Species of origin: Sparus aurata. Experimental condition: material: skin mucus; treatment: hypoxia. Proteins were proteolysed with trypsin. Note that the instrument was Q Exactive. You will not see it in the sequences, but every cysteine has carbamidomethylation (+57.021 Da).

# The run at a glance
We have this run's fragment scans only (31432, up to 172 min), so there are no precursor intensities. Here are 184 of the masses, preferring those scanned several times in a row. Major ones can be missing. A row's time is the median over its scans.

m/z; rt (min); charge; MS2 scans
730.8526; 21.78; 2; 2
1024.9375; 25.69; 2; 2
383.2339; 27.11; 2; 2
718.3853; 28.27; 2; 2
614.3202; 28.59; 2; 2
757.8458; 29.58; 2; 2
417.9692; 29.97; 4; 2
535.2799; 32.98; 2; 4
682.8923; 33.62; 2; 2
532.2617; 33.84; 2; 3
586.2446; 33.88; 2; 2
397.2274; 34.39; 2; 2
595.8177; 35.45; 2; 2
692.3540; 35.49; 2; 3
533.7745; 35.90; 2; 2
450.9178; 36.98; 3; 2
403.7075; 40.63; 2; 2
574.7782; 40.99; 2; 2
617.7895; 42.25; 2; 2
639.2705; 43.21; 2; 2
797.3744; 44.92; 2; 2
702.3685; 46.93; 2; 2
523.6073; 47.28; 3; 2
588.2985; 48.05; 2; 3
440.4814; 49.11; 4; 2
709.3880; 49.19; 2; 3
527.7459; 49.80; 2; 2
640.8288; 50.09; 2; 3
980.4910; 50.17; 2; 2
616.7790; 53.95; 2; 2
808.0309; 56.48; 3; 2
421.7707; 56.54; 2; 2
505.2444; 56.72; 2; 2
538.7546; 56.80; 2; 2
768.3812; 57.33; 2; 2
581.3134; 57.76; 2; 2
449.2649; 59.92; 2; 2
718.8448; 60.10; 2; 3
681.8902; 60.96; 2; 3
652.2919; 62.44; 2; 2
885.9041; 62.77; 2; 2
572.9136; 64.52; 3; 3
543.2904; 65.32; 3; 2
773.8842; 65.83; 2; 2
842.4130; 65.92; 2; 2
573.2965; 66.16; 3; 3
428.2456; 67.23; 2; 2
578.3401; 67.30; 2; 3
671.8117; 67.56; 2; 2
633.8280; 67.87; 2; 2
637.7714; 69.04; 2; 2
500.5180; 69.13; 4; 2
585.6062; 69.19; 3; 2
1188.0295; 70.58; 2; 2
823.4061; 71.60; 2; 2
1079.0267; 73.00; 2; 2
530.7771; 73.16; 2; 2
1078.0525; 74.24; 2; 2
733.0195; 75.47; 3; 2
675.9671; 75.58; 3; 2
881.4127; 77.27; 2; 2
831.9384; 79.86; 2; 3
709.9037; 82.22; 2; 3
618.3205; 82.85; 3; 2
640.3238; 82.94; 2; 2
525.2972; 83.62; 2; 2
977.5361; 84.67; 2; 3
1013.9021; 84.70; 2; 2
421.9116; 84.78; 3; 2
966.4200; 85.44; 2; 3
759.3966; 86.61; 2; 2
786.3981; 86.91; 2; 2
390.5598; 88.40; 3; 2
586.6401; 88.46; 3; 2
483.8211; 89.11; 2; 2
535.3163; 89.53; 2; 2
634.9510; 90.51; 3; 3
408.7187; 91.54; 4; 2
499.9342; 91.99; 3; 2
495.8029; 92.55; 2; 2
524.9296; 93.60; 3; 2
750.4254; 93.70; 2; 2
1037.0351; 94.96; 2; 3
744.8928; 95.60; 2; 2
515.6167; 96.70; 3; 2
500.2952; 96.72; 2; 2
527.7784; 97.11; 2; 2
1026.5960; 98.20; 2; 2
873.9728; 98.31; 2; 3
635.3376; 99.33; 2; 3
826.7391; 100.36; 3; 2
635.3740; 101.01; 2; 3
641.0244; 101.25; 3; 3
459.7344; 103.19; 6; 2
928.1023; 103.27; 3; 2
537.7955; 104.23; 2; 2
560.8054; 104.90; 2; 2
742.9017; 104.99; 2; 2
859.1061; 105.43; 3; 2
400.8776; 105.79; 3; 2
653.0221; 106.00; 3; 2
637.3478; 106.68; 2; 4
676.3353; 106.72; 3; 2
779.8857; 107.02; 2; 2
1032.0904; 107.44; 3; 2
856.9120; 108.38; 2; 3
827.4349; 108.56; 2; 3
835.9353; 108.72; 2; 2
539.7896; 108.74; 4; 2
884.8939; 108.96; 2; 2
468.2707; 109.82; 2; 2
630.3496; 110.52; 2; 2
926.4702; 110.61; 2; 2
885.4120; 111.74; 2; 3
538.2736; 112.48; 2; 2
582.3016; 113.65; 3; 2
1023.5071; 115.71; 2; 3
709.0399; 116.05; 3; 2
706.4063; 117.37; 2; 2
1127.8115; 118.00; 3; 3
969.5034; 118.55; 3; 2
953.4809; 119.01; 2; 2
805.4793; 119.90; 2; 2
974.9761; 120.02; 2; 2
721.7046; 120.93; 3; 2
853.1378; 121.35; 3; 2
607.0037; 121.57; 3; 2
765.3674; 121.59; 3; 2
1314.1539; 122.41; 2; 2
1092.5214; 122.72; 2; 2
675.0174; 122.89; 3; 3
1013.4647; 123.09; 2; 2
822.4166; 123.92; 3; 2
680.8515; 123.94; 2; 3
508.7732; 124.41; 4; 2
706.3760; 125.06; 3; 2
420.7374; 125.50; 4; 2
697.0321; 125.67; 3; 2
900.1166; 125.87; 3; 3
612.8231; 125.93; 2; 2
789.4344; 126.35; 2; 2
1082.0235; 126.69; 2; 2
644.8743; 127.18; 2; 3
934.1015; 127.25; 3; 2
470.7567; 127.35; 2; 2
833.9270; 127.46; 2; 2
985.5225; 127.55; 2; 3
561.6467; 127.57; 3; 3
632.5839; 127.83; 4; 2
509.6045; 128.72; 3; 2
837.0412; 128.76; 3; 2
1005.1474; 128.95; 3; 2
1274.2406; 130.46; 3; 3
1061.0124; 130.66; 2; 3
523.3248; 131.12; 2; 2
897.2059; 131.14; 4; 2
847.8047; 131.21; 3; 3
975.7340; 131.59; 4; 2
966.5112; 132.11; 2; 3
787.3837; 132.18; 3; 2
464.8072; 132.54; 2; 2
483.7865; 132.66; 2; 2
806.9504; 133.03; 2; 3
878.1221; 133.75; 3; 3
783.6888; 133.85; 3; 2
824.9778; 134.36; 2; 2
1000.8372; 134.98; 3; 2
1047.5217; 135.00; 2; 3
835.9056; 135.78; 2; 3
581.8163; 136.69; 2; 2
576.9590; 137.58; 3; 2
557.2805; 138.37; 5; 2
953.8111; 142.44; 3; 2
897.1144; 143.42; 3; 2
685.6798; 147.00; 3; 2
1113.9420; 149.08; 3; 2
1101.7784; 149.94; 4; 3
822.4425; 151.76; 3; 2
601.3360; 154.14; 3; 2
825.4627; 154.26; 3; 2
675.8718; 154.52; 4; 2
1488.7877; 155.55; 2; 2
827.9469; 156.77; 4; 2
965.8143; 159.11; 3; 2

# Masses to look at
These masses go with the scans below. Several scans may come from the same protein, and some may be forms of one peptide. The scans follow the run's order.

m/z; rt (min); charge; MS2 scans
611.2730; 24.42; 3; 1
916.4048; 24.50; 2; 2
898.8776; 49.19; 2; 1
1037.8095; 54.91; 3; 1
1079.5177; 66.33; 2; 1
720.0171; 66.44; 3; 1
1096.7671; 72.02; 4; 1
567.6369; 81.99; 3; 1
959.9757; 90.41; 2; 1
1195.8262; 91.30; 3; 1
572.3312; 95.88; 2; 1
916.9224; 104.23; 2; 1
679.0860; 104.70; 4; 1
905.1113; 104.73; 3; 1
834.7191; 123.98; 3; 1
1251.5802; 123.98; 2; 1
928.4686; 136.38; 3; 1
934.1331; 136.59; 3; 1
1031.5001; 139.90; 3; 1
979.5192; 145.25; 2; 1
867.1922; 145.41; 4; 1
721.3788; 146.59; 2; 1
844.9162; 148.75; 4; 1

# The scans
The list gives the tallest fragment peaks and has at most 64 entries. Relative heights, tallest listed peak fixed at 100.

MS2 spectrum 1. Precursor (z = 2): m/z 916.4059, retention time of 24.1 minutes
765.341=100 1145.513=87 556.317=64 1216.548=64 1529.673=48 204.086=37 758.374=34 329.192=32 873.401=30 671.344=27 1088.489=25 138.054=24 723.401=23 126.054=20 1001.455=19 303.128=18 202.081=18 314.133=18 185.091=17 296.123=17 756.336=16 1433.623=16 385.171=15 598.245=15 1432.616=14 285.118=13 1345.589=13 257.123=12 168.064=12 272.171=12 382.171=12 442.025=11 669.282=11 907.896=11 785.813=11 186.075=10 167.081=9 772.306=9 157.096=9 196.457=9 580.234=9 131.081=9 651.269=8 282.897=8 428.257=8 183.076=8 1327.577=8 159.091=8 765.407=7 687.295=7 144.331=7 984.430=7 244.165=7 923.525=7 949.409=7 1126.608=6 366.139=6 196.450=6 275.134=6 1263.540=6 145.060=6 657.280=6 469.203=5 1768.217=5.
Best match: SGGTPSEAGSQDSDGAVGPR (prob. 99%)
Labelled peaks:
m/z 145.06: b2
m/z 157.10: int. VG
m/z 167.08: int. PS-18
m/z 185.09: int. PS
m/z 202.08: b3
m/z 272.17: y2
m/z 275.13: a4
m/z 285.12: b4-18
m/z 296.12: int. PSE-18
m/z 303.13: b4
m/z 314.13: int. PSE
m/z 329.19: y3
m/z 382.17: b5-18
m/z 385.17: int. PSEA
m/z 428.26: y4
m/z 469.20: b6-18
m/z 556.32: y6
m/z 598.25: b7-18
m/z 669.28: b8-18
m/z 671.34: y7
m/z 687.30: b8
m/z 756.34: y16-18(2+)
m/z 758.37: y8
m/z 765.34: y16(2+)
m/z 873.40: y9
m/z 907.90: p-17(2+)
m/z 984.43: y10-17
m/z 1001.46: y10
m/z 1088.49: y11
m/z 1145.51: y12
m/z 1216.55: y13
m/z 1327.58: y14-18
m/z 1345.59: y14
m/z 1432.62: y15
m/z 1433.62: y15 13C
m/z 1529.67: y16

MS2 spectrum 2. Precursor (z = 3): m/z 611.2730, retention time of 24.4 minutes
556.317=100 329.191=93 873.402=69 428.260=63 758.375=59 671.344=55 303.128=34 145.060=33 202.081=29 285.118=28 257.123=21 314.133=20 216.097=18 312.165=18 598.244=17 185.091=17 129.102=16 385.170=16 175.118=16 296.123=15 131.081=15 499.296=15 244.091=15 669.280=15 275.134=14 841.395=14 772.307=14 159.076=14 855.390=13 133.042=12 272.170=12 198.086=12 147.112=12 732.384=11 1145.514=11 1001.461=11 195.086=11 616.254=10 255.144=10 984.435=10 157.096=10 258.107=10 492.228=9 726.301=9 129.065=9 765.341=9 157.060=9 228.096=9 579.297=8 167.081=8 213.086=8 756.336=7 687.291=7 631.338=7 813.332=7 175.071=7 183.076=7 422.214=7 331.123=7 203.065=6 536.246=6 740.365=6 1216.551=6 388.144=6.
The same neutral mass as scan 1, at another charge and at about the same time. The peaks in common include that scan's y6, y7, y8, y9, y10, y12, y13 and y16(2+).
Best match: SGGTPSEAGSQDSDGAVGPR (prob. 99%)
Labelled peaks:
m/z 129.07: int. AG
m/z 129.10: int. VG-28
m/z 131.08: int. GT-28
m/z 145.06: b2
m/z 157.10: int. VG
m/z 159.08: int. GT
m/z 167.08: int. PS-18
m/z 175.07: int. DS-28
m/z 175.12: y1
m/z 185.09: int. PS
m/z 198.09: int. SQ-18
m/z 202.08: b3
m/z 203.07: int. DS
m/z 216.10: int. SQ
m/z 244.09: int. QD
m/z 255.14: y2-17
m/z 258.11: int. EAG
m/z 272.17: y2
m/z 275.13: a4
m/z 285.12: b4-18
m/z 296.12: int. PSE-18
m/z 303.13: b4
m/z 312.17: y3-17
m/z 314.13: int. PSE
m/z 329.19: y3
m/z 331.12: int. SQD
m/z 385.17: int. PSEA
m/z 388.14: int. GSQD
m/z 428.26: y4
m/z 492.23: y10-18(2+)
m/z 499.30: y5
m/z 556.32: y6
m/z 598.24: b7-18
m/z 616.25: b7
m/z 669.28: b8-18
m/z 671.34: y7
m/z 687.29: b8
m/z 726.30: b9-18
m/z 740.37: y8-18
m/z 756.34: y16-18(2+)
m/z 758.38: y8
m/z 765.34: y16(2+)
m/z 813.33: b10-18
m/z 855.39: y9-18
m/z 873.40: y9
m/z 984.44: y10-17
m/z 1001.46: y10
m/z 1145.51: y12
m/z 1216.55: y13

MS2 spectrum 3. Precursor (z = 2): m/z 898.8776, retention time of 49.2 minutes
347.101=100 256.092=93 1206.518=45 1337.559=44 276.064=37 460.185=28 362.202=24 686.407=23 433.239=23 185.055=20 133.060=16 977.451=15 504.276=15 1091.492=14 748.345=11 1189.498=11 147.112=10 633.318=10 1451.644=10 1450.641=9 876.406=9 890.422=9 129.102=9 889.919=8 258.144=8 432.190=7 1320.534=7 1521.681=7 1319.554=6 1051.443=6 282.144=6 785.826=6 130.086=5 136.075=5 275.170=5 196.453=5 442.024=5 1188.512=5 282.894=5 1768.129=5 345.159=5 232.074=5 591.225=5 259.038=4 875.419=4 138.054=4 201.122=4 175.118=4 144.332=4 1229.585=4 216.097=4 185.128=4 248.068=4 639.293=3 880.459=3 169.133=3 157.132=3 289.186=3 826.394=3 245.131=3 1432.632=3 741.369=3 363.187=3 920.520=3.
Best match: DCALMDNTQDEAASQK (prob. 99%)
Labelled peaks:
m/z 129.10: y1-18
m/z 130.09: y1-17
m/z 147.11: y1
m/z 157.13: int. AL-28
m/z 185.13: int. AL
m/z 216.10: int. NT
m/z 232.07: int. CA
m/z 245.13: int. LM
m/z 248.07: a2
m/z 258.14: y2-17
m/z 275.17: y2
m/z 276.06: b2
m/z 345.16: int. CAL
m/z 347.10: b3
m/z 362.20: y3
m/z 432.19: a4
m/z 433.24: y4
m/z 460.19: b4
m/z 504.28: y5
m/z 591.23: b5
m/z 633.32: y6
m/z 748.35: y7
m/z 876.41: y8
m/z 977.45: y9
m/z 1091.49: y10
m/z 1188.51: y11-18
m/z 1189.50: y11-17
m/z 1206.52: y11
m/z 1319.55: y12-18
m/z 1320.53: y12-17
m/z 1337.56: y12
m/z 1432.63: y13-18
m/z 1450.64: y13
m/z 1451.64: y13 13C
m/z 1521.68: y14

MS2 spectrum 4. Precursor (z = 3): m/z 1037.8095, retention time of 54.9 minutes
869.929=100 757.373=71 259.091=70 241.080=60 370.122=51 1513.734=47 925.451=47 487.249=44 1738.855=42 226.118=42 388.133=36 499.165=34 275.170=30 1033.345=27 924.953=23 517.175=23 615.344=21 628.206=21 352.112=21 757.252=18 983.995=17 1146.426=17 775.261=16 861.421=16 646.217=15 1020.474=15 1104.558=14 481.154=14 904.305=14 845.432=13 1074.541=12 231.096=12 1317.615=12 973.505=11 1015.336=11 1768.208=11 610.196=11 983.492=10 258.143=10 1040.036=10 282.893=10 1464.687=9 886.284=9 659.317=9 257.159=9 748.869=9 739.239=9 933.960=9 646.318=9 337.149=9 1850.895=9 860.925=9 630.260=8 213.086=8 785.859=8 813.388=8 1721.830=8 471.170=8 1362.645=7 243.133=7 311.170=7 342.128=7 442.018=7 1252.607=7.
Best match: EEEEEEEEIVQPQPVNETQTEKPDQK (prob. 99%)
Labelled peaks:
m/z 213.09: int. PD
m/z 226.12: int. QP
m/z 231.10: a2
m/z 241.08: b2-18
m/z 243.13: int. EI
m/z 257.16: y2-18
m/z 258.14: y2-17
m/z 259.09: b2
m/z 275.17: y2
m/z 311.17: int. PVN
m/z 370.12: b3-18
m/z 388.13: b3
m/z 487.25: y4
m/z 499.17: b4-18
m/z 517.18: b4
m/z 615.34: y5
m/z 628.21: b5-18
m/z 646.22: b5
m/z 659.32: y11(2+)
m/z 748.87: y13-17(2+)
m/z 757.25: b6-18
m/z 757.37: y13(2+)
m/z 775.26: b6
m/z 845.43: y7
m/z 860.93: y15-18(2+)
m/z 861.42: y15-17(2+)
m/z 869.93: y15(2+)
m/z 886.28: b7-18
m/z 904.31: b7
m/z 924.95: y16-18(2+)
m/z 925.45: y16-17(2+)
m/z 933.96: y16(2+)
m/z 983.49: y17(2+)
m/z 984.00: y17(2+) 13C
m/z 1015.34: b8-18
m/z 1033.35: b8
m/z 1040.04: y18(2+)
m/z 1074.54: y9
m/z 1104.56: y19(2+)
m/z 1146.43: b9
m/z 1317.62: y11
m/z 1362.65: y23(2+)
m/z 1513.73: y13
m/z 1721.83: y15-17
m/z 1738.86: y15

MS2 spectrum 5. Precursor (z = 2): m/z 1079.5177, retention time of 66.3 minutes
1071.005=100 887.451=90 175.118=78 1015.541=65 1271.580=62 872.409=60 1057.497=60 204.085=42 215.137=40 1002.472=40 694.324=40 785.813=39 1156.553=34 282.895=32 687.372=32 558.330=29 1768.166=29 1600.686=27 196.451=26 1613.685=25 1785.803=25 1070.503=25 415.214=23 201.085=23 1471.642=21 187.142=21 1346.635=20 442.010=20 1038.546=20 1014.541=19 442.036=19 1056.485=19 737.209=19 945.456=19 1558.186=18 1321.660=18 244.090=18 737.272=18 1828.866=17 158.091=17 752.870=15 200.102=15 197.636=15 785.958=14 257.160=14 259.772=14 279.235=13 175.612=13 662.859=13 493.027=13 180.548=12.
Best match: TLAEINENRDDAEELAAQR (prob. 90%)
Labelled peaks:
m/z 158.09: y1-17
m/z 175.12: y1
m/z 187.14: a2
m/z 200.10: int. AQ
m/z 201.09: int. AE
m/z 215.14: b2
m/z 244.09: int. NE
m/z 415.21: b4
m/z 558.33: y5
m/z 687.37: y6
m/z 694.32: y12(2+)
m/z 872.41: y15(2+)
m/z 887.45: y8
m/z 1002.47: y9
m/z 1070.50: p-18(2+)
m/z 1071.01: p-17(2+)
m/z 1156.55: b10
m/z 1271.58: b11
m/z 1471.64: b13
m/z 1600.69: b14
m/z 1613.69: y14-17

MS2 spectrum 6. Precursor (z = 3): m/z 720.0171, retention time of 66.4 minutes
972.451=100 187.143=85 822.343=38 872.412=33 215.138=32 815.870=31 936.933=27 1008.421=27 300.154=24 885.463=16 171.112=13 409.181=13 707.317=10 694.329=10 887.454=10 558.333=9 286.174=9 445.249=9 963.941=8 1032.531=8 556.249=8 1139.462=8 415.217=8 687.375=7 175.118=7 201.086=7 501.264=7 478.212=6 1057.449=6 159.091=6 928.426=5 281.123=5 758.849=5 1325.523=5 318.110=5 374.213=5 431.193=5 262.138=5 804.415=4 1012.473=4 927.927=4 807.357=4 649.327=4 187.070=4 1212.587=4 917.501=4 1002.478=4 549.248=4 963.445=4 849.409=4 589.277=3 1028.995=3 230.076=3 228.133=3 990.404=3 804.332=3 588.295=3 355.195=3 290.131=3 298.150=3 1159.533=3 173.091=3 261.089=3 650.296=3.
The same neutral mass as scan 5, at another charge and at about the same time. Recurring here: scan 5's b4, y1, y5, y6, y8, y9, y12(2+) and y15(2+).
Best match: TLAEINENRDDAEELAAQR (prob. 99%)
Labelled peaks:
m/z 173.09: int. AE-28
m/z 175.12: y1
m/z 187.07: int. DA
m/z 187.14: a2
m/z 201.09: int. AE
m/z 215.14: b2
m/z 228.13: int. IN
m/z 286.17: b3
m/z 374.21: y3
m/z 415.22: b4
m/z 445.25: y4
m/z 558.33: y5
m/z 687.38: y6
m/z 694.33: y12(2+)
m/z 758.85: y13(2+)
m/z 807.36: y14-17(2+)
m/z 815.87: y14(2+)
m/z 872.41: y15(2+)
m/z 887.45: y8
m/z 927.93: y16-18(2+)
m/z 928.43: b17(2+)
m/z 936.93: y16(2+)
m/z 963.45: y17-18(2+)
m/z 963.94: y17-17(2+)
m/z 972.45: y17(2+)
m/z 1002.48: y9
m/z 1029.00: y18(2+)

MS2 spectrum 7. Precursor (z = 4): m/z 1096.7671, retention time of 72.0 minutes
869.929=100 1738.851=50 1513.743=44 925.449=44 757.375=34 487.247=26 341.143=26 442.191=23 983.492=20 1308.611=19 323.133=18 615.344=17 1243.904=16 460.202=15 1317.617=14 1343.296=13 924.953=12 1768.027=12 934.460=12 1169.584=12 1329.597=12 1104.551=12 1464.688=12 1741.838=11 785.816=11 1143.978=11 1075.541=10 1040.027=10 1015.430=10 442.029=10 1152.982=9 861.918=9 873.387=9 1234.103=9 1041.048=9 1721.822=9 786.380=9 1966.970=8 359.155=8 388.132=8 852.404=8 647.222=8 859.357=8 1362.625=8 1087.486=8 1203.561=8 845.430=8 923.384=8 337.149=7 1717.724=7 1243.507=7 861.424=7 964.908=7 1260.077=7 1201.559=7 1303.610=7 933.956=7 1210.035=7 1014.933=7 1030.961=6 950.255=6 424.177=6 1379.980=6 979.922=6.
Best match: ETQTPVMTQQKEEEEEEEEIVQPQPVNETQTEKPDQK isolated at M+1 (prob. 90%)
Labelled peaks:
m/z 341.14: b3-18
m/z 359.16: b3
m/z 388.13: int. EEE
m/z 442.19: b4-18
m/z 460.20: b4
m/z 487.25: y4
m/z 615.34: y5
m/z 757.38: y13(2+)
m/z 845.43: y7
m/z 861.42: y15-17(2+)
m/z 861.92: y15-17(2+) 13C
m/z 869.93: y15(2+)
m/z 924.95: y16-18(2+)
m/z 925.45: y16-17(2+)
m/z 933.96: y16(2+)
m/z 934.46: y16(2+) 13C
m/z 983.49: y17(2+)
m/z 1014.93: b17-18(2+)
m/z 1015.43: b17-17(2+)
m/z 1040.03: y18(2+)
m/z 1104.55: y19(2+)
m/z 1143.98: b19-18(2+)
m/z 1152.98: b19(2+)
m/z 1308.61: y33(3+)
m/z 1317.62: y11
m/z 1362.63: y23(2+)
m/z 1513.74: y13
m/z 1721.82: y15-17
m/z 1738.85: y15

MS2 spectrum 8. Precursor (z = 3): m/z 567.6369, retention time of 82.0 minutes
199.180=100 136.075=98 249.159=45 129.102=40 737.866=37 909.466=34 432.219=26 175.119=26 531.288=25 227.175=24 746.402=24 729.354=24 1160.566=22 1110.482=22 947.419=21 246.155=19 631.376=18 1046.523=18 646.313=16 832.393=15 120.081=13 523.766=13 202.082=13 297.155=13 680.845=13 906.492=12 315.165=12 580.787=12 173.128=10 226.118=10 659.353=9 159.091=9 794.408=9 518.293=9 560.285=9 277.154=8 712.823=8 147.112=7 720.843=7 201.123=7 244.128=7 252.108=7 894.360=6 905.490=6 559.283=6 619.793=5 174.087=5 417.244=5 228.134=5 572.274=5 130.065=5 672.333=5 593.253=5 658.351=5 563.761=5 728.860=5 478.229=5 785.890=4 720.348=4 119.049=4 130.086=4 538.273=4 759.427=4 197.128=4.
Best match: LINSINHYDLTIER (prob. 99%)
Labelled peaks:
m/z 136.08: Y immonium
m/z 173.13: int. SI-28
m/z 174.09: int. NS-28
m/z 175.12: y1
m/z 199.18: a2
m/z 201.12: int. SI
m/z 202.08: int. NS
m/z 227.18: b2
m/z 228.13: int. IN
m/z 252.11: int. NH
m/z 297.16: int. INS-18
m/z 315.17: int. INS
m/z 417.24: y3
m/z 518.29: y4
m/z 523.77: y8(2+)
m/z 572.27: y9-17(2+)
m/z 580.79: y9(2+)
m/z 631.38: y5
m/z 672.33: y11-17(2+)
m/z 680.85: y11(2+)
m/z 728.86: y12-18(2+)
m/z 729.35: y12-17(2+)
m/z 737.87: y12(2+)
m/z 746.40: y6
m/z 785.89: y13-17(2+)
m/z 794.41: y13(2+)
m/z 909.47: y7
m/z 1046.52: y8
m/z 1160.57: y9
Apparently also in the isolation window: YLADKYDWDVGEAR/3 at m/z 567.60, with y2 246.16, b2 277.15, y4 432.22, y5 531.29, y6 646.31, y7 832.39, y8 947.42, y9 1110.48

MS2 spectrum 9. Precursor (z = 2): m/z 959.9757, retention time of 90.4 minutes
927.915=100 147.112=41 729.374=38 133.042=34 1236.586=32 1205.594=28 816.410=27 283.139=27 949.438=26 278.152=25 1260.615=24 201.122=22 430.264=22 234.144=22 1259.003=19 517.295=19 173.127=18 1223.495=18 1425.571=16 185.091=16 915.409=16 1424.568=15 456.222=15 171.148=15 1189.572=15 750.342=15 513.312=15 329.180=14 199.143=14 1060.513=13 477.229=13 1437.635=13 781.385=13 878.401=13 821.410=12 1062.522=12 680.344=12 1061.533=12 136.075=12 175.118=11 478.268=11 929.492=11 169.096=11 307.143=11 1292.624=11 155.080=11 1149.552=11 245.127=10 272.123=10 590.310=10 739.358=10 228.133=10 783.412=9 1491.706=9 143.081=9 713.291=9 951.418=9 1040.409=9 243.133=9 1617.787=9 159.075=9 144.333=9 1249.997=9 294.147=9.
Best match: VVSAASDVEMLSPDSPVSK isolated at M+1 (prob. 99%)
Labelled peaks:
m/z 147.11: y1
m/z 171.15: a2
m/z 199.14: b2
m/z 234.14: y2
m/z 329.18: int. VSAA
m/z 430.26: y4
m/z 517.30: y5
m/z 729.37: b8
m/z 816.41: y8
m/z 929.49: y9
m/z 1189.57: b12

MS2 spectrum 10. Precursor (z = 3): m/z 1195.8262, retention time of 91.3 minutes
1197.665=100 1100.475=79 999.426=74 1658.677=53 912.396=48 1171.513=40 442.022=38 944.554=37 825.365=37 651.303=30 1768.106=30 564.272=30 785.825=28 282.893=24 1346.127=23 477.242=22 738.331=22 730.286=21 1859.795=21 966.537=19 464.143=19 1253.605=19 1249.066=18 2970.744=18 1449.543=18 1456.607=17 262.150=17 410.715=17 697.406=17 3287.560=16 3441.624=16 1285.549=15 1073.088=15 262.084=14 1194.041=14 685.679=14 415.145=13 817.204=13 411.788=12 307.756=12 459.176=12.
Best match: TCDSPDDSSLDFTSGAASLSDGNNATSSSSSSSQSR (prob. 90%)
Labelled peaks:
m/z 262.08: b2
m/z 262.15: y2
m/z 415.15: int. DSPD
m/z 464.14: b4
m/z 477.24: y4
m/z 564.27: y5
m/z 651.30: y6
m/z 738.33: y7
m/z 825.37: y8
m/z 912.40: y9
m/z 999.43: y10
m/z 1100.48: y11
m/z 1171.51: y12
m/z 1285.55: y13
m/z 1456.61: y15
m/z 1658.68: y17

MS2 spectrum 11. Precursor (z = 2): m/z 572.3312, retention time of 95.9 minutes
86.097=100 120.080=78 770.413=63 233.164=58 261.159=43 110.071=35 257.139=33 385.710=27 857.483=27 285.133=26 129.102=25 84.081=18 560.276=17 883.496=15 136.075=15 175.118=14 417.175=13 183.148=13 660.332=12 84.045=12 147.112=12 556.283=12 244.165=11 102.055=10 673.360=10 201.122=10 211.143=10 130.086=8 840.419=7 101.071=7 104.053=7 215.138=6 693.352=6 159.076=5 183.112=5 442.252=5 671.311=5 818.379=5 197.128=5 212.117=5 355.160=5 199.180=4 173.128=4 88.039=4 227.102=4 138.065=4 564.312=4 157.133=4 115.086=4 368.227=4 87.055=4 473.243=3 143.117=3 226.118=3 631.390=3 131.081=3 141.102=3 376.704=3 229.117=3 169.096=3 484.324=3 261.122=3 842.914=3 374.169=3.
Best match: FILPLSNSPR (prob. 99%)
Labelled peaks:
m/z 86.10: L/I immonium
m/z 87.06: N immonium
m/z 120.08: F immonium
m/z 173.13: int. LS-28
m/z 175.12: y1
m/z 183.11: int. LS-18
m/z 183.15: int. LP-28
m/z 201.12: int. LS
m/z 211.14: int. LP
m/z 233.16: a2
m/z 261.16: b2
m/z 376.70: y7-18(2+)
m/z 385.71: y7(2+)
m/z 442.25: y8(2+)
m/z 473.24: y4
m/z 560.28: y5
m/z 673.36: y6
m/z 770.41: y7
m/z 883.50: y8

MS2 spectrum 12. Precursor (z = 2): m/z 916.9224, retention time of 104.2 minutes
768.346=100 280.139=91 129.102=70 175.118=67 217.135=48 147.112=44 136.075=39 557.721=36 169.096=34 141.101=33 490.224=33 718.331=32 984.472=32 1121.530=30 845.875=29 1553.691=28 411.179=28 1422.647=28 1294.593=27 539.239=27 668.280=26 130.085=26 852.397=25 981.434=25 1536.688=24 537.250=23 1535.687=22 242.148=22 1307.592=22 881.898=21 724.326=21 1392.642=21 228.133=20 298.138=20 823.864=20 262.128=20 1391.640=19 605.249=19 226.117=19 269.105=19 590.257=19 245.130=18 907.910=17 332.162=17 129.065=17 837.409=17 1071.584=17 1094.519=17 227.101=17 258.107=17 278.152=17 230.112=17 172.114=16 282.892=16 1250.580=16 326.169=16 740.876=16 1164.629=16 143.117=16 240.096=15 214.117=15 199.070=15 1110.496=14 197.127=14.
Best match: AAHMQEALEESVQMMK (prob. 99%)
Labelled peaks:
m/z 129.10: y1-18
m/z 130.09: y1-17
m/z 147.11: y1
m/z 228.13: int. VQ
m/z 230.11: int. QE-28
m/z 240.10: int. QE-18
m/z 258.11: int. QE
m/z 262.13: b3-18
m/z 269.11: int. HM
m/z 278.15: y2
m/z 280.14: b3
m/z 411.18: b4
m/z 537.25: y4
m/z 539.24: b5
m/z 590.26: b11-18(2+)
m/z 668.28: b6
m/z 768.35: y13-18(2+)
m/z 845.88: y14(2+)
m/z 852.40: b8
m/z 907.91: p-18(2+)
m/z 981.43: b9
m/z 1094.52: y9
m/z 1110.50: b10
m/z 1294.59: y11
m/z 1422.65: y12
m/z 1535.69: y13-18
m/z 1536.69: y13-18 13C
m/z 1553.69: y13

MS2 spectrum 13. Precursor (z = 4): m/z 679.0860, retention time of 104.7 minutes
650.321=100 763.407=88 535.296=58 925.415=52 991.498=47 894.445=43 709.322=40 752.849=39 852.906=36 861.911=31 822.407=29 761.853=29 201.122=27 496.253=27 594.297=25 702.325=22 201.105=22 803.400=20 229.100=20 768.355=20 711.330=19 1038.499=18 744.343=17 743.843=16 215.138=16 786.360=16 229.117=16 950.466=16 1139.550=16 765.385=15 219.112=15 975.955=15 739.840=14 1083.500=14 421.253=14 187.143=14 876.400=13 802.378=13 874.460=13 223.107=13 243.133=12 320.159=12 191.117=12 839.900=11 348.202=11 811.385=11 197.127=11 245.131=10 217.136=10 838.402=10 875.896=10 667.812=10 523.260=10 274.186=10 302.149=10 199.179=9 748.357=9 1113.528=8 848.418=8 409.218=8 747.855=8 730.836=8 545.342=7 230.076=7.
Best match: SIPLHNETQRPCTSTPMIDNFVR (prob. 99%)
Labelled peaks:
m/z 201.11: int. PM-28
m/z 201.12: b2
m/z 217.14: int. MI-28
m/z 229.10: int. PM
m/z 229.12: int. ID
m/z 230.08: int. DN
m/z 245.13: int. MI
m/z 274.19: y2
m/z 348.20: int. PLH
m/z 421.25: y3
m/z 496.25: y8(2+)
m/z 535.30: y4
m/z 650.32: y5
m/z 763.41: y6
m/z 768.36: y19(3+)
m/z 802.38: b14-18(2+)
m/z 811.39: b14(2+)
m/z 838.40: y21(3+)
m/z 852.91: b15-18(2+)
m/z 861.91: b15(2+)
m/z 894.45: y7
m/z 975.96: b17(2+)
m/z 991.50: y8
m/z 1083.50: y18(2+)

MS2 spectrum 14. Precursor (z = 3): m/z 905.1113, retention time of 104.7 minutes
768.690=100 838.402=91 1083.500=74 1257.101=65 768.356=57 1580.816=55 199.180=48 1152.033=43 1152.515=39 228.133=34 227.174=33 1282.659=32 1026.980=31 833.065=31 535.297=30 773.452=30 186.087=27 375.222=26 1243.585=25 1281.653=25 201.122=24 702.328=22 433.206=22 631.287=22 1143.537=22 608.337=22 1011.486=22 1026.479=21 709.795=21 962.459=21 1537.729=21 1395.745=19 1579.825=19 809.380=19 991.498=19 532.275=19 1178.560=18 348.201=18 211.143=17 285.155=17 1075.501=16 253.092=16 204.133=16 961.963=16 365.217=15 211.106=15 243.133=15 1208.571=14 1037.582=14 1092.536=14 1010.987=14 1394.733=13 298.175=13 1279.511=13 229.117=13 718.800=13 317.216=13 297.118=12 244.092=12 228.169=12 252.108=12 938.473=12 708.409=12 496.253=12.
The same neutral mass as scan 13, in a different charge state and at about the same time. The peaks in common include scan 13's b2, y4, y8, y8(2+) and y18(2+).
Best match: SIPLHNETQRPCTSTPMIDNFVR (prob. 90%)
Labelled peaks:
m/z 201.12: b2
m/z 298.18: b3
m/z 348.20: int. PLH
m/z 496.25: y8(2+)
m/z 535.30: y4
m/z 838.40: y14-18(2+)
m/z 961.96: y16(2+)
m/z 962.46: y16(2+) 13C
m/z 991.50: y8
m/z 1026.48: y17(2+)
m/z 1026.98: y17(2+) 13C
m/z 1083.50: y18(2+)
m/z 1092.54: y9
m/z 1152.03: y19(2+)
m/z 1208.57: y20(2+)
m/z 1257.10: y21(2+)

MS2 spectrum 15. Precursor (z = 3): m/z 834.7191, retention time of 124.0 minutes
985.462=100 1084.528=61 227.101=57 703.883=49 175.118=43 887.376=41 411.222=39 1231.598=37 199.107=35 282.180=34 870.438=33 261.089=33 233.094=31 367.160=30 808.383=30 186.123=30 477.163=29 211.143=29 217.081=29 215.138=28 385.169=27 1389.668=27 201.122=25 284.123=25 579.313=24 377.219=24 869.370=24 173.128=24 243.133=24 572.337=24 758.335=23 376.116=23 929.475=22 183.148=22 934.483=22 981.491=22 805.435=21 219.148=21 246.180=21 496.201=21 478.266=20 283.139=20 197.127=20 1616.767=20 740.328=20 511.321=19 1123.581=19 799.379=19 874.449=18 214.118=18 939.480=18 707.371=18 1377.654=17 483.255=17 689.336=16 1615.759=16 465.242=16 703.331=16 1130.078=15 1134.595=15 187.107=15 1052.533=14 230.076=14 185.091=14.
Best match: MEDTPALEPEGTFVDYQTTMVK (prob. 99%)
Labelled peaks:
m/z 233.09: a2
m/z 246.18: y2
m/z 261.09: b2
m/z 282.18: int. PAL
m/z 284.12: int. PEG
m/z 376.12: b3
m/z 377.22: y3
m/z 385.17: int. DTPA
m/z 411.22: int. PALE
m/z 477.16: b4
m/z 478.27: y4
m/z 579.31: y5
m/z 707.37: y6
m/z 740.33: b7-18
m/z 758.34: b7
m/z 799.38: y14-18(2+)
m/z 808.38: y14(2+)
m/z 869.37: b8-18
m/z 870.44: y7
m/z 887.38: b8
m/z 985.46: y8
m/z 1084.53: y9
m/z 1231.60: y10
m/z 1389.67: y12
m/z 1615.76: y14
m/z 1616.77: y14 13C

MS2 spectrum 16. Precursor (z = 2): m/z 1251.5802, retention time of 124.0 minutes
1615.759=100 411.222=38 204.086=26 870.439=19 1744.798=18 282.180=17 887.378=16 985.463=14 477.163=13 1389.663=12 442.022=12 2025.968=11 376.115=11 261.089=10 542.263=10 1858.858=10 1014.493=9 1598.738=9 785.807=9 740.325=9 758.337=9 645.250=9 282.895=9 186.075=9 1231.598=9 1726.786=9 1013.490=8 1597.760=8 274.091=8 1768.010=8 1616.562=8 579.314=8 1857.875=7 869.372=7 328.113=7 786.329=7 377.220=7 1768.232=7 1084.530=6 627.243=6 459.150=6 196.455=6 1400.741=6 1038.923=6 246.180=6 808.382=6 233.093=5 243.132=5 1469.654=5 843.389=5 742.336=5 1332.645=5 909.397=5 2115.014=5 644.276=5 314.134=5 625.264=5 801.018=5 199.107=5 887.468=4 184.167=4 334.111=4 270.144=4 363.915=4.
Same neutral mass as scan 15, in a different charge state and at about the same time. The peaks in common include scan 15's y5, y7, y8, y9, y10, y12, y14 and y14(2+).
Best match: MEDTPALEPEGTFVDYQTTMVK (prob. 99%)
Labelled peaks:
m/z 199.11: int. TP
m/z 233.09: a2
m/z 243.13: int. LE
m/z 246.18: y2
m/z 261.09: b2
m/z 270.14: int. TPA
m/z 282.18: int. PAL
m/z 314.13: int. DTP
m/z 376.12: b3
m/z 377.22: y3
m/z 411.22: int. PALE
m/z 459.15: b4-18
m/z 477.16: b4
m/z 579.31: y5
m/z 627.24: b6-18
m/z 645.25: b6
m/z 740.33: b7-18
m/z 758.34: b7
m/z 808.38: y14(2+)
m/z 869.37: b8-18
m/z 870.44: y7
m/z 887.38: b8
m/z 985.46: y8
m/z 1013.49: y18(2+)
m/z 1084.53: y9
m/z 1231.60: y10
m/z 1332.65: y11
m/z 1389.66: y12
m/z 1597.76: y14-18
m/z 1598.74: y14-17
m/z 1615.76: y14
m/z 1726.79: y15-18
m/z 1744.80: y15
m/z 1857.88: y16
m/z 2025.97: y18

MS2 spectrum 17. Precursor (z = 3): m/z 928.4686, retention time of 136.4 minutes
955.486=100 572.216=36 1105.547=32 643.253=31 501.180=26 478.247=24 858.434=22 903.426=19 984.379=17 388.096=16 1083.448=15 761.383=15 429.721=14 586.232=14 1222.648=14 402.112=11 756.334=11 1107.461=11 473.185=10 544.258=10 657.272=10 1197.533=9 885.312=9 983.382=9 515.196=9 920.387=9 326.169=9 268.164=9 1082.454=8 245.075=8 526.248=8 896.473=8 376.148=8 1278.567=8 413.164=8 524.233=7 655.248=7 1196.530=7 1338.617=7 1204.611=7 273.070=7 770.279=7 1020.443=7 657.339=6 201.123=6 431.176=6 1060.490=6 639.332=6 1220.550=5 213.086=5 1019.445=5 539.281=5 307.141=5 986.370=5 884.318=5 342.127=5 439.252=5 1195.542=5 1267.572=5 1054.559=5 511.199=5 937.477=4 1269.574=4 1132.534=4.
Best match: ETEALLQSMGITSEAPAVPPPMSPTTK (prob. 90%)
Labelled peaks:
m/z 213.09: b2-18
m/z 268.16: int. PAV
m/z 342.13: b3-18
m/z 413.16: b4-18
m/z 429.72: y8(2+)
m/z 431.18: b4
m/z 478.25: y9(2+)
m/z 526.25: b5-18
m/z 544.26: b5
m/z 639.33: b6-18
m/z 657.34: b6
m/z 761.38: y7
m/z 858.43: y8
m/z 937.48: y9-18
m/z 955.49: y9
m/z 1054.56: y10
m/z 1060.49: b10
m/z 1222.65: y12

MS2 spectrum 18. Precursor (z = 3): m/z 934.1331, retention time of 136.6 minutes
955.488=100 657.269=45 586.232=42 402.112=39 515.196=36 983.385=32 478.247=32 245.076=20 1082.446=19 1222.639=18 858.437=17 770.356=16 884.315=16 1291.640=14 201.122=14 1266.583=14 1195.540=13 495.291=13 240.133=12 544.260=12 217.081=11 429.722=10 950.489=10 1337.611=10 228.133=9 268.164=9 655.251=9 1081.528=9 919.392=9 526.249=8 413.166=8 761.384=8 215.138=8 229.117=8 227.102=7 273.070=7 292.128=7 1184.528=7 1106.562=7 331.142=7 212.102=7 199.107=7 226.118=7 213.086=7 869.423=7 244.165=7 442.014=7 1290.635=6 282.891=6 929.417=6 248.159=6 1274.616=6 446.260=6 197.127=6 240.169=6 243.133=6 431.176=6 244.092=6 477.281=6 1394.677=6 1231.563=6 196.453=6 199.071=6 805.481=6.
Best match: ETEALLQSM(+15.99)GITSEAPAVPPPMSPTTK isolated at M+1 (prob. 90%)
Labelled peaks:
m/z 213.09: b2-18
m/z 240.13: int. APA
m/z 248.16: y2
m/z 268.16: int. PAV
m/z 413.17: b4-18
m/z 429.72: y8(2+)
m/z 431.18: b4
m/z 446.26: y4
m/z 478.25: y9(2+)
m/z 526.25: b5-18
m/z 544.26: b5
m/z 761.38: y7
m/z 858.44: y8
m/z 955.49: y9
m/z 1222.64: y12

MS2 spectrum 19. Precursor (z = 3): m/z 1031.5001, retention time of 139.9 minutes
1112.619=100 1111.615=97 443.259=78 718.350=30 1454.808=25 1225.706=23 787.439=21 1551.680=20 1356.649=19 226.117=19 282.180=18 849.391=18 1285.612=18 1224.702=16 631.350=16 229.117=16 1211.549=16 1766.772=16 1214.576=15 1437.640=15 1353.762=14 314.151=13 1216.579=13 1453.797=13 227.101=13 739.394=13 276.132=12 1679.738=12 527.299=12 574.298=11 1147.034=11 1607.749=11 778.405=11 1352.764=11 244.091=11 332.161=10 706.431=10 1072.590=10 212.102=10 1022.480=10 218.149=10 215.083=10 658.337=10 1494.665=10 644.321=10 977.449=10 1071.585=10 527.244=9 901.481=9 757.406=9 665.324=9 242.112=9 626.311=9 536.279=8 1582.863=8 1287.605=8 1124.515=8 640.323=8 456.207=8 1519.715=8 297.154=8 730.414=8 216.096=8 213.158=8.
Best match: VETGSVALPAIMRSGAGGPESFQMGSMPQAK isolated at M+1 (prob. 99%)
Labelled peaks:
m/z 212.10: int. GGP
m/z 216.10: int. SGA
m/z 218.15: y2
m/z 229.12: b2
m/z 282.18: int. ALP
m/z 297.15: int. PQA
m/z 443.26: y4
m/z 456.21: b5-18
m/z 574.30: y5
m/z 626.31: b7-18
m/z 644.32: b7
m/z 718.35: y7
m/z 739.39: b8-18
m/z 757.41: b8
m/z 849.39: y8
m/z 977.45: y9
m/z 1124.52: y10
m/z 1211.55: y11
m/z 1437.64: y13
m/z 1494.67: y14
m/z 1551.68: y15
m/z 1679.74: y17
m/z 1766.77: y18

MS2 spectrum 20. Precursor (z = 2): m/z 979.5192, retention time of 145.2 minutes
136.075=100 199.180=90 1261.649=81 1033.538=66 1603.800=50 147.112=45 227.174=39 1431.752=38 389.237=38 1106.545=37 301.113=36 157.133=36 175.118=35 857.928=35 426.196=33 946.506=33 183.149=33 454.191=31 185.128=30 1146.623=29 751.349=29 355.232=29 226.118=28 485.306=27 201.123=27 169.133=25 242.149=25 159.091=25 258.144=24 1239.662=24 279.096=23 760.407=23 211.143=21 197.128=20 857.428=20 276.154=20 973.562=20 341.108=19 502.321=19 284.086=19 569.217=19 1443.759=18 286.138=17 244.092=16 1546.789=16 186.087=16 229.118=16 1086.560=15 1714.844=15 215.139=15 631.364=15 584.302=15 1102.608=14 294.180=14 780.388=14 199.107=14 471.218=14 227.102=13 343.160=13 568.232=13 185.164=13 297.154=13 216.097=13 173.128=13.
Best match: IIQGDGIDLSSVEEILEK (prob. 99%)
Labelled peaks:
m/z 147.11: y1
m/z 173.13: int. LS-28
m/z 186.09: int. QG
m/z 199.18: a2
m/z 201.12: int. LS
m/z 227.17: b2
m/z 229.12: int. ID
m/z 242.15: int. IQ
m/z 258.14: y2-18
m/z 276.15: y2
m/z 286.14: int. DGI
m/z 301.11: int. QGD
m/z 343.16: int. GDGI
m/z 355.23: b3
m/z 389.24: y3
m/z 502.32: y4
m/z 584.30: b6
m/z 631.36: y5
m/z 760.41: y6
m/z 857.43: y16-18(2+)
m/z 857.93: y16-18(2+) 13C
m/z 946.51: y8
m/z 1033.54: y9
m/z 1146.62: y10
m/z 1261.65: y11
m/z 1431.75: y13
m/z 1546.79: y14
m/z 1603.80: y15
m/z 1714.84: y16-17

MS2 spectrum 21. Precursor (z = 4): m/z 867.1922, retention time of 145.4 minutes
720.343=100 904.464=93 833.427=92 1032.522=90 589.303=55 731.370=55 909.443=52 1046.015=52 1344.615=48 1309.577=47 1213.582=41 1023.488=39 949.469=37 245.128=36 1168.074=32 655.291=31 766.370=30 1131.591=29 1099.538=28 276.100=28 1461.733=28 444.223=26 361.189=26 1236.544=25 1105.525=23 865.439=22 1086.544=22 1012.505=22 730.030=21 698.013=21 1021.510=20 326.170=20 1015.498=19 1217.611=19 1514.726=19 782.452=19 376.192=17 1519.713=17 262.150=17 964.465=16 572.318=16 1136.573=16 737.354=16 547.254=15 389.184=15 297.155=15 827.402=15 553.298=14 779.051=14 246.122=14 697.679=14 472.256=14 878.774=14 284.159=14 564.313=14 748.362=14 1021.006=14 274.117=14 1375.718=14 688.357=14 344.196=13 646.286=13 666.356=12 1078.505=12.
Best match: YVAHQVEHESEPLKPGAAFPFVQALMNVNSR (prob. 99%)
Labelled peaks:
m/z 245.13: b2-18
m/z 262.15: y2
m/z 297.16: int. PGAA
m/z 344.20: int. PFV
m/z 376.19: y3
m/z 444.22: y8-17(2+)
m/z 472.26: int. PFVQ
m/z 547.25: b9(2+)
m/z 589.30: y5
m/z 646.29: b11-18(2+)
m/z 655.29: b11(2+)
m/z 688.36: y12(2+)
m/z 697.68: b19(3+)
m/z 698.01: b19(3+) 13C
m/z 720.34: y6
m/z 730.03: b20(3+)
m/z 779.05: b21(3+)
m/z 827.40: b7
m/z 833.43: y7
m/z 904.46: y8
m/z 964.47: b8
m/z 1015.50: y9-17
m/z 1032.52: y9
m/z 1046.02: b19(2+)
m/z 1131.59: y10
m/z 1168.07: b21(2+)
m/z 1217.61: b22(2+)
m/z 1309.58: b11
m/z 1375.72: y12
m/z 1519.71: b13

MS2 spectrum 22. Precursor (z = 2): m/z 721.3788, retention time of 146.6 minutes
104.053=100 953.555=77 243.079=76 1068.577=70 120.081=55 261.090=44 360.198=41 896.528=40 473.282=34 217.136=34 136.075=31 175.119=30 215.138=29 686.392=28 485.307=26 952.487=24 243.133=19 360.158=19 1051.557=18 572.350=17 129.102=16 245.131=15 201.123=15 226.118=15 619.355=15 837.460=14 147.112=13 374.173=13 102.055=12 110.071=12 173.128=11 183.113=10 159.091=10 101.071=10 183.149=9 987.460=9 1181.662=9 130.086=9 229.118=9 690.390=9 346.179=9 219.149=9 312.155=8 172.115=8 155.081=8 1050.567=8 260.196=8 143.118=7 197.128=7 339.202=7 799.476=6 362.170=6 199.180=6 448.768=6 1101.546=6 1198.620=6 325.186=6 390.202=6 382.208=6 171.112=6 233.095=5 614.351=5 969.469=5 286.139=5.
Best match: (+42.01)-SMLDGPLNVLGQR (prob. 99%)
Labelled peaks:
m/z 101.07: Q immonium
m/z 102.06: a1
m/z 104.05: M immonium
m/z 143.12: int. LG-28
m/z 155.08: int. GP
m/z 171.11: int. LG
m/z 175.12: y1
m/z 201.12: int. LD-28
m/z 217.14: int. ML-28
m/z 229.12: int. LD
m/z 233.10: a2
m/z 243.08: b2-18
m/z 245.13: int. ML
m/z 261.09: b2
m/z 286.14: int. LDG
m/z 325.19: int. PLN
m/z 346.18: a3
m/z 360.16: int. MLD
m/z 360.20: y3
m/z 374.17: b3
m/z 382.21: int. GPLN
m/z 448.77: y8(2+)
m/z 473.28: y4
m/z 572.35: y5
m/z 686.39: y6
m/z 799.48: y7
m/z 896.53: y8
m/z 953.56: y9
m/z 969.47: b9
m/z 1050.57: y10-18
m/z 1051.56: y10-17
m/z 1068.58: y10
m/z 1181.66: y11

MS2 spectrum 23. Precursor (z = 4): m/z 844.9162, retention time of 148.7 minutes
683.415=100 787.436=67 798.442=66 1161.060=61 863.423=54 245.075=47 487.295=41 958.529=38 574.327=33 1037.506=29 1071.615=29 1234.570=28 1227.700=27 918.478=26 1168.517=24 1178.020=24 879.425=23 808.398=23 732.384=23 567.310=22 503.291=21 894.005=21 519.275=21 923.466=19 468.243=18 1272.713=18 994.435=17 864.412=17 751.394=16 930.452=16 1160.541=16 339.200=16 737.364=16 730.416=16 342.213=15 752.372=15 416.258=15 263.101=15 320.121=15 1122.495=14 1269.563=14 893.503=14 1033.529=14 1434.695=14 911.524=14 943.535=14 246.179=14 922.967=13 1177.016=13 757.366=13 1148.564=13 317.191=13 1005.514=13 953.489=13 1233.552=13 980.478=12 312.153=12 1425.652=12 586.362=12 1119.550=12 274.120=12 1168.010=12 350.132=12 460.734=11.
Best match: EDISMETLHEQMAASVHEISNLIDPVAVAAR (prob. 90%)
Labelled peaks:
m/z 245.08: b2
m/z 274.12: int. MAA
m/z 312.15: int. DPV
m/z 317.19: y3
m/z 342.21: y7(2+)
m/z 416.26: y4
m/z 487.30: y5
m/z 586.36: y6
m/z 683.42: y7
m/z 798.44: y8
m/z 911.52: y9
m/z 1168.01: b21-18(2+)
m/z 1168.52: b21-18(2+) 13C
m/z 1177.02: b21(2+)
m/z 1233.55: b22(2+)

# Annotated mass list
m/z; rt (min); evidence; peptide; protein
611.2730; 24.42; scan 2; SGGTPSEAGSQDSDGAVGPR; DYNC1I2
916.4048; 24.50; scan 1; SGGTPSEAGSQDSDGAVGPR; DYNC1I2
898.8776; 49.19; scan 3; DCALMDNTQDEAASQK; PARG
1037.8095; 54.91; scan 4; EEEEEEEEIVQPQPVNETQTEKPDQK; DYNC1I2
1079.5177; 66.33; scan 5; TLAEINENRDDAEELAAQR; DYNC1I2
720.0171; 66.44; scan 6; TLAEINENRDDAEELAAQR; DYNC1I2
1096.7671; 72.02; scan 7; ETQTPVMTQQKEEEEEEEEIVQPQPVNETQTEKPDQK isolated at M+1; DYNC1I2
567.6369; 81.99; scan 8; LINSINHYDLTIER; 5'-nucleotidase, cytosolic IB b (A0A671Y2P5)
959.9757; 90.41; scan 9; VVSAASDVEMLSPDSPVSK isolated at M+1; PARG
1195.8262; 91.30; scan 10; TCDSPDDSSLDFTSGAASLSDGNNATSSSSSSSQSR; USP10
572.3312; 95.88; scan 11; FILPLSNSPR; PARG
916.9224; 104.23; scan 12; AAHMQEALEESVQMMK; TLN1
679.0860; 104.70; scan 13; SIPLHNETQRPCTSTPMIDNFVR; USP10
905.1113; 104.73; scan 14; SIPLHNETQRPCTSTPMIDNFVR; USP10
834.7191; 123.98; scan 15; MEDTPALEPEGTFVDYQTTMVK; TLN1
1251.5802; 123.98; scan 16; MEDTPALEPEGTFVDYQTTMVK; TLN1
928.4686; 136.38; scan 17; ETEALLQSMGITSEAPAVPPPMSPTTK; a variant or close relative of DYNC1I2
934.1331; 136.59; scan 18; ETEALLQSM(+15.99)GITSEAPAVPPPMSPTTK isolated at M+1; a variant or close relative of DYNC1I2
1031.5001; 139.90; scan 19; VETGSVALPAIMRSGAGGPESFQMGSMPQAK isolated at M+1; TLN1
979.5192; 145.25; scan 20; IIQGDGIDLSSVEEILEK; nampt2
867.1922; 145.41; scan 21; YVAHQVEHESEPLKPGAAFPFVQALMNVNSR; 5'-nucleotidase, cytosolic IB b (A0A671Y2P5)
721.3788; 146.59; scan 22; (+42.01)-SMLDGPLNVLGQR; TCP1
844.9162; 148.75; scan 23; EDISMETLHEQMAASVHEISNLIDPVAVAAR; TLN1

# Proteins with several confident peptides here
- Scans 1, 2, 4, 5, 6, 7, 17 and 18: 5 peptides of Dynein cytoplasmic 1 intermediate chain 2 (DYNC1I2, A0A671YPM8) or of its close relatives.
- Scans 3, 9 and 11: 3 peptides of poly(ADP-ribose) glycohydrolase (PARG, A0A671Y3X9). These scans cover residues 48-63, 121-130 and 132-150 of its 776 residues.
- Scans 8 and 21: 2 peptides of 5'-nucleotidase, cytosolic IB b (LOC115574610, A0A671Y2P5). These scans cover residues 108-138 and 166-179 of its 397 residues.
- Scans 10, 13 and 14: 2 peptides of Ubiquitin carboxyl-terminal hydrolase (USP10, A0A671XR58). These scans cover residues 245-280 and 514-536 of its 869 residues.
- Scans 12, 15, 16, 19 and 23: 4 peptides of Talin 1 (TLN1, A0A671YKR0). These scans cover residues 449-479, 1694-1724, 1791-1806 and 1840-1861 of its 2545 residues.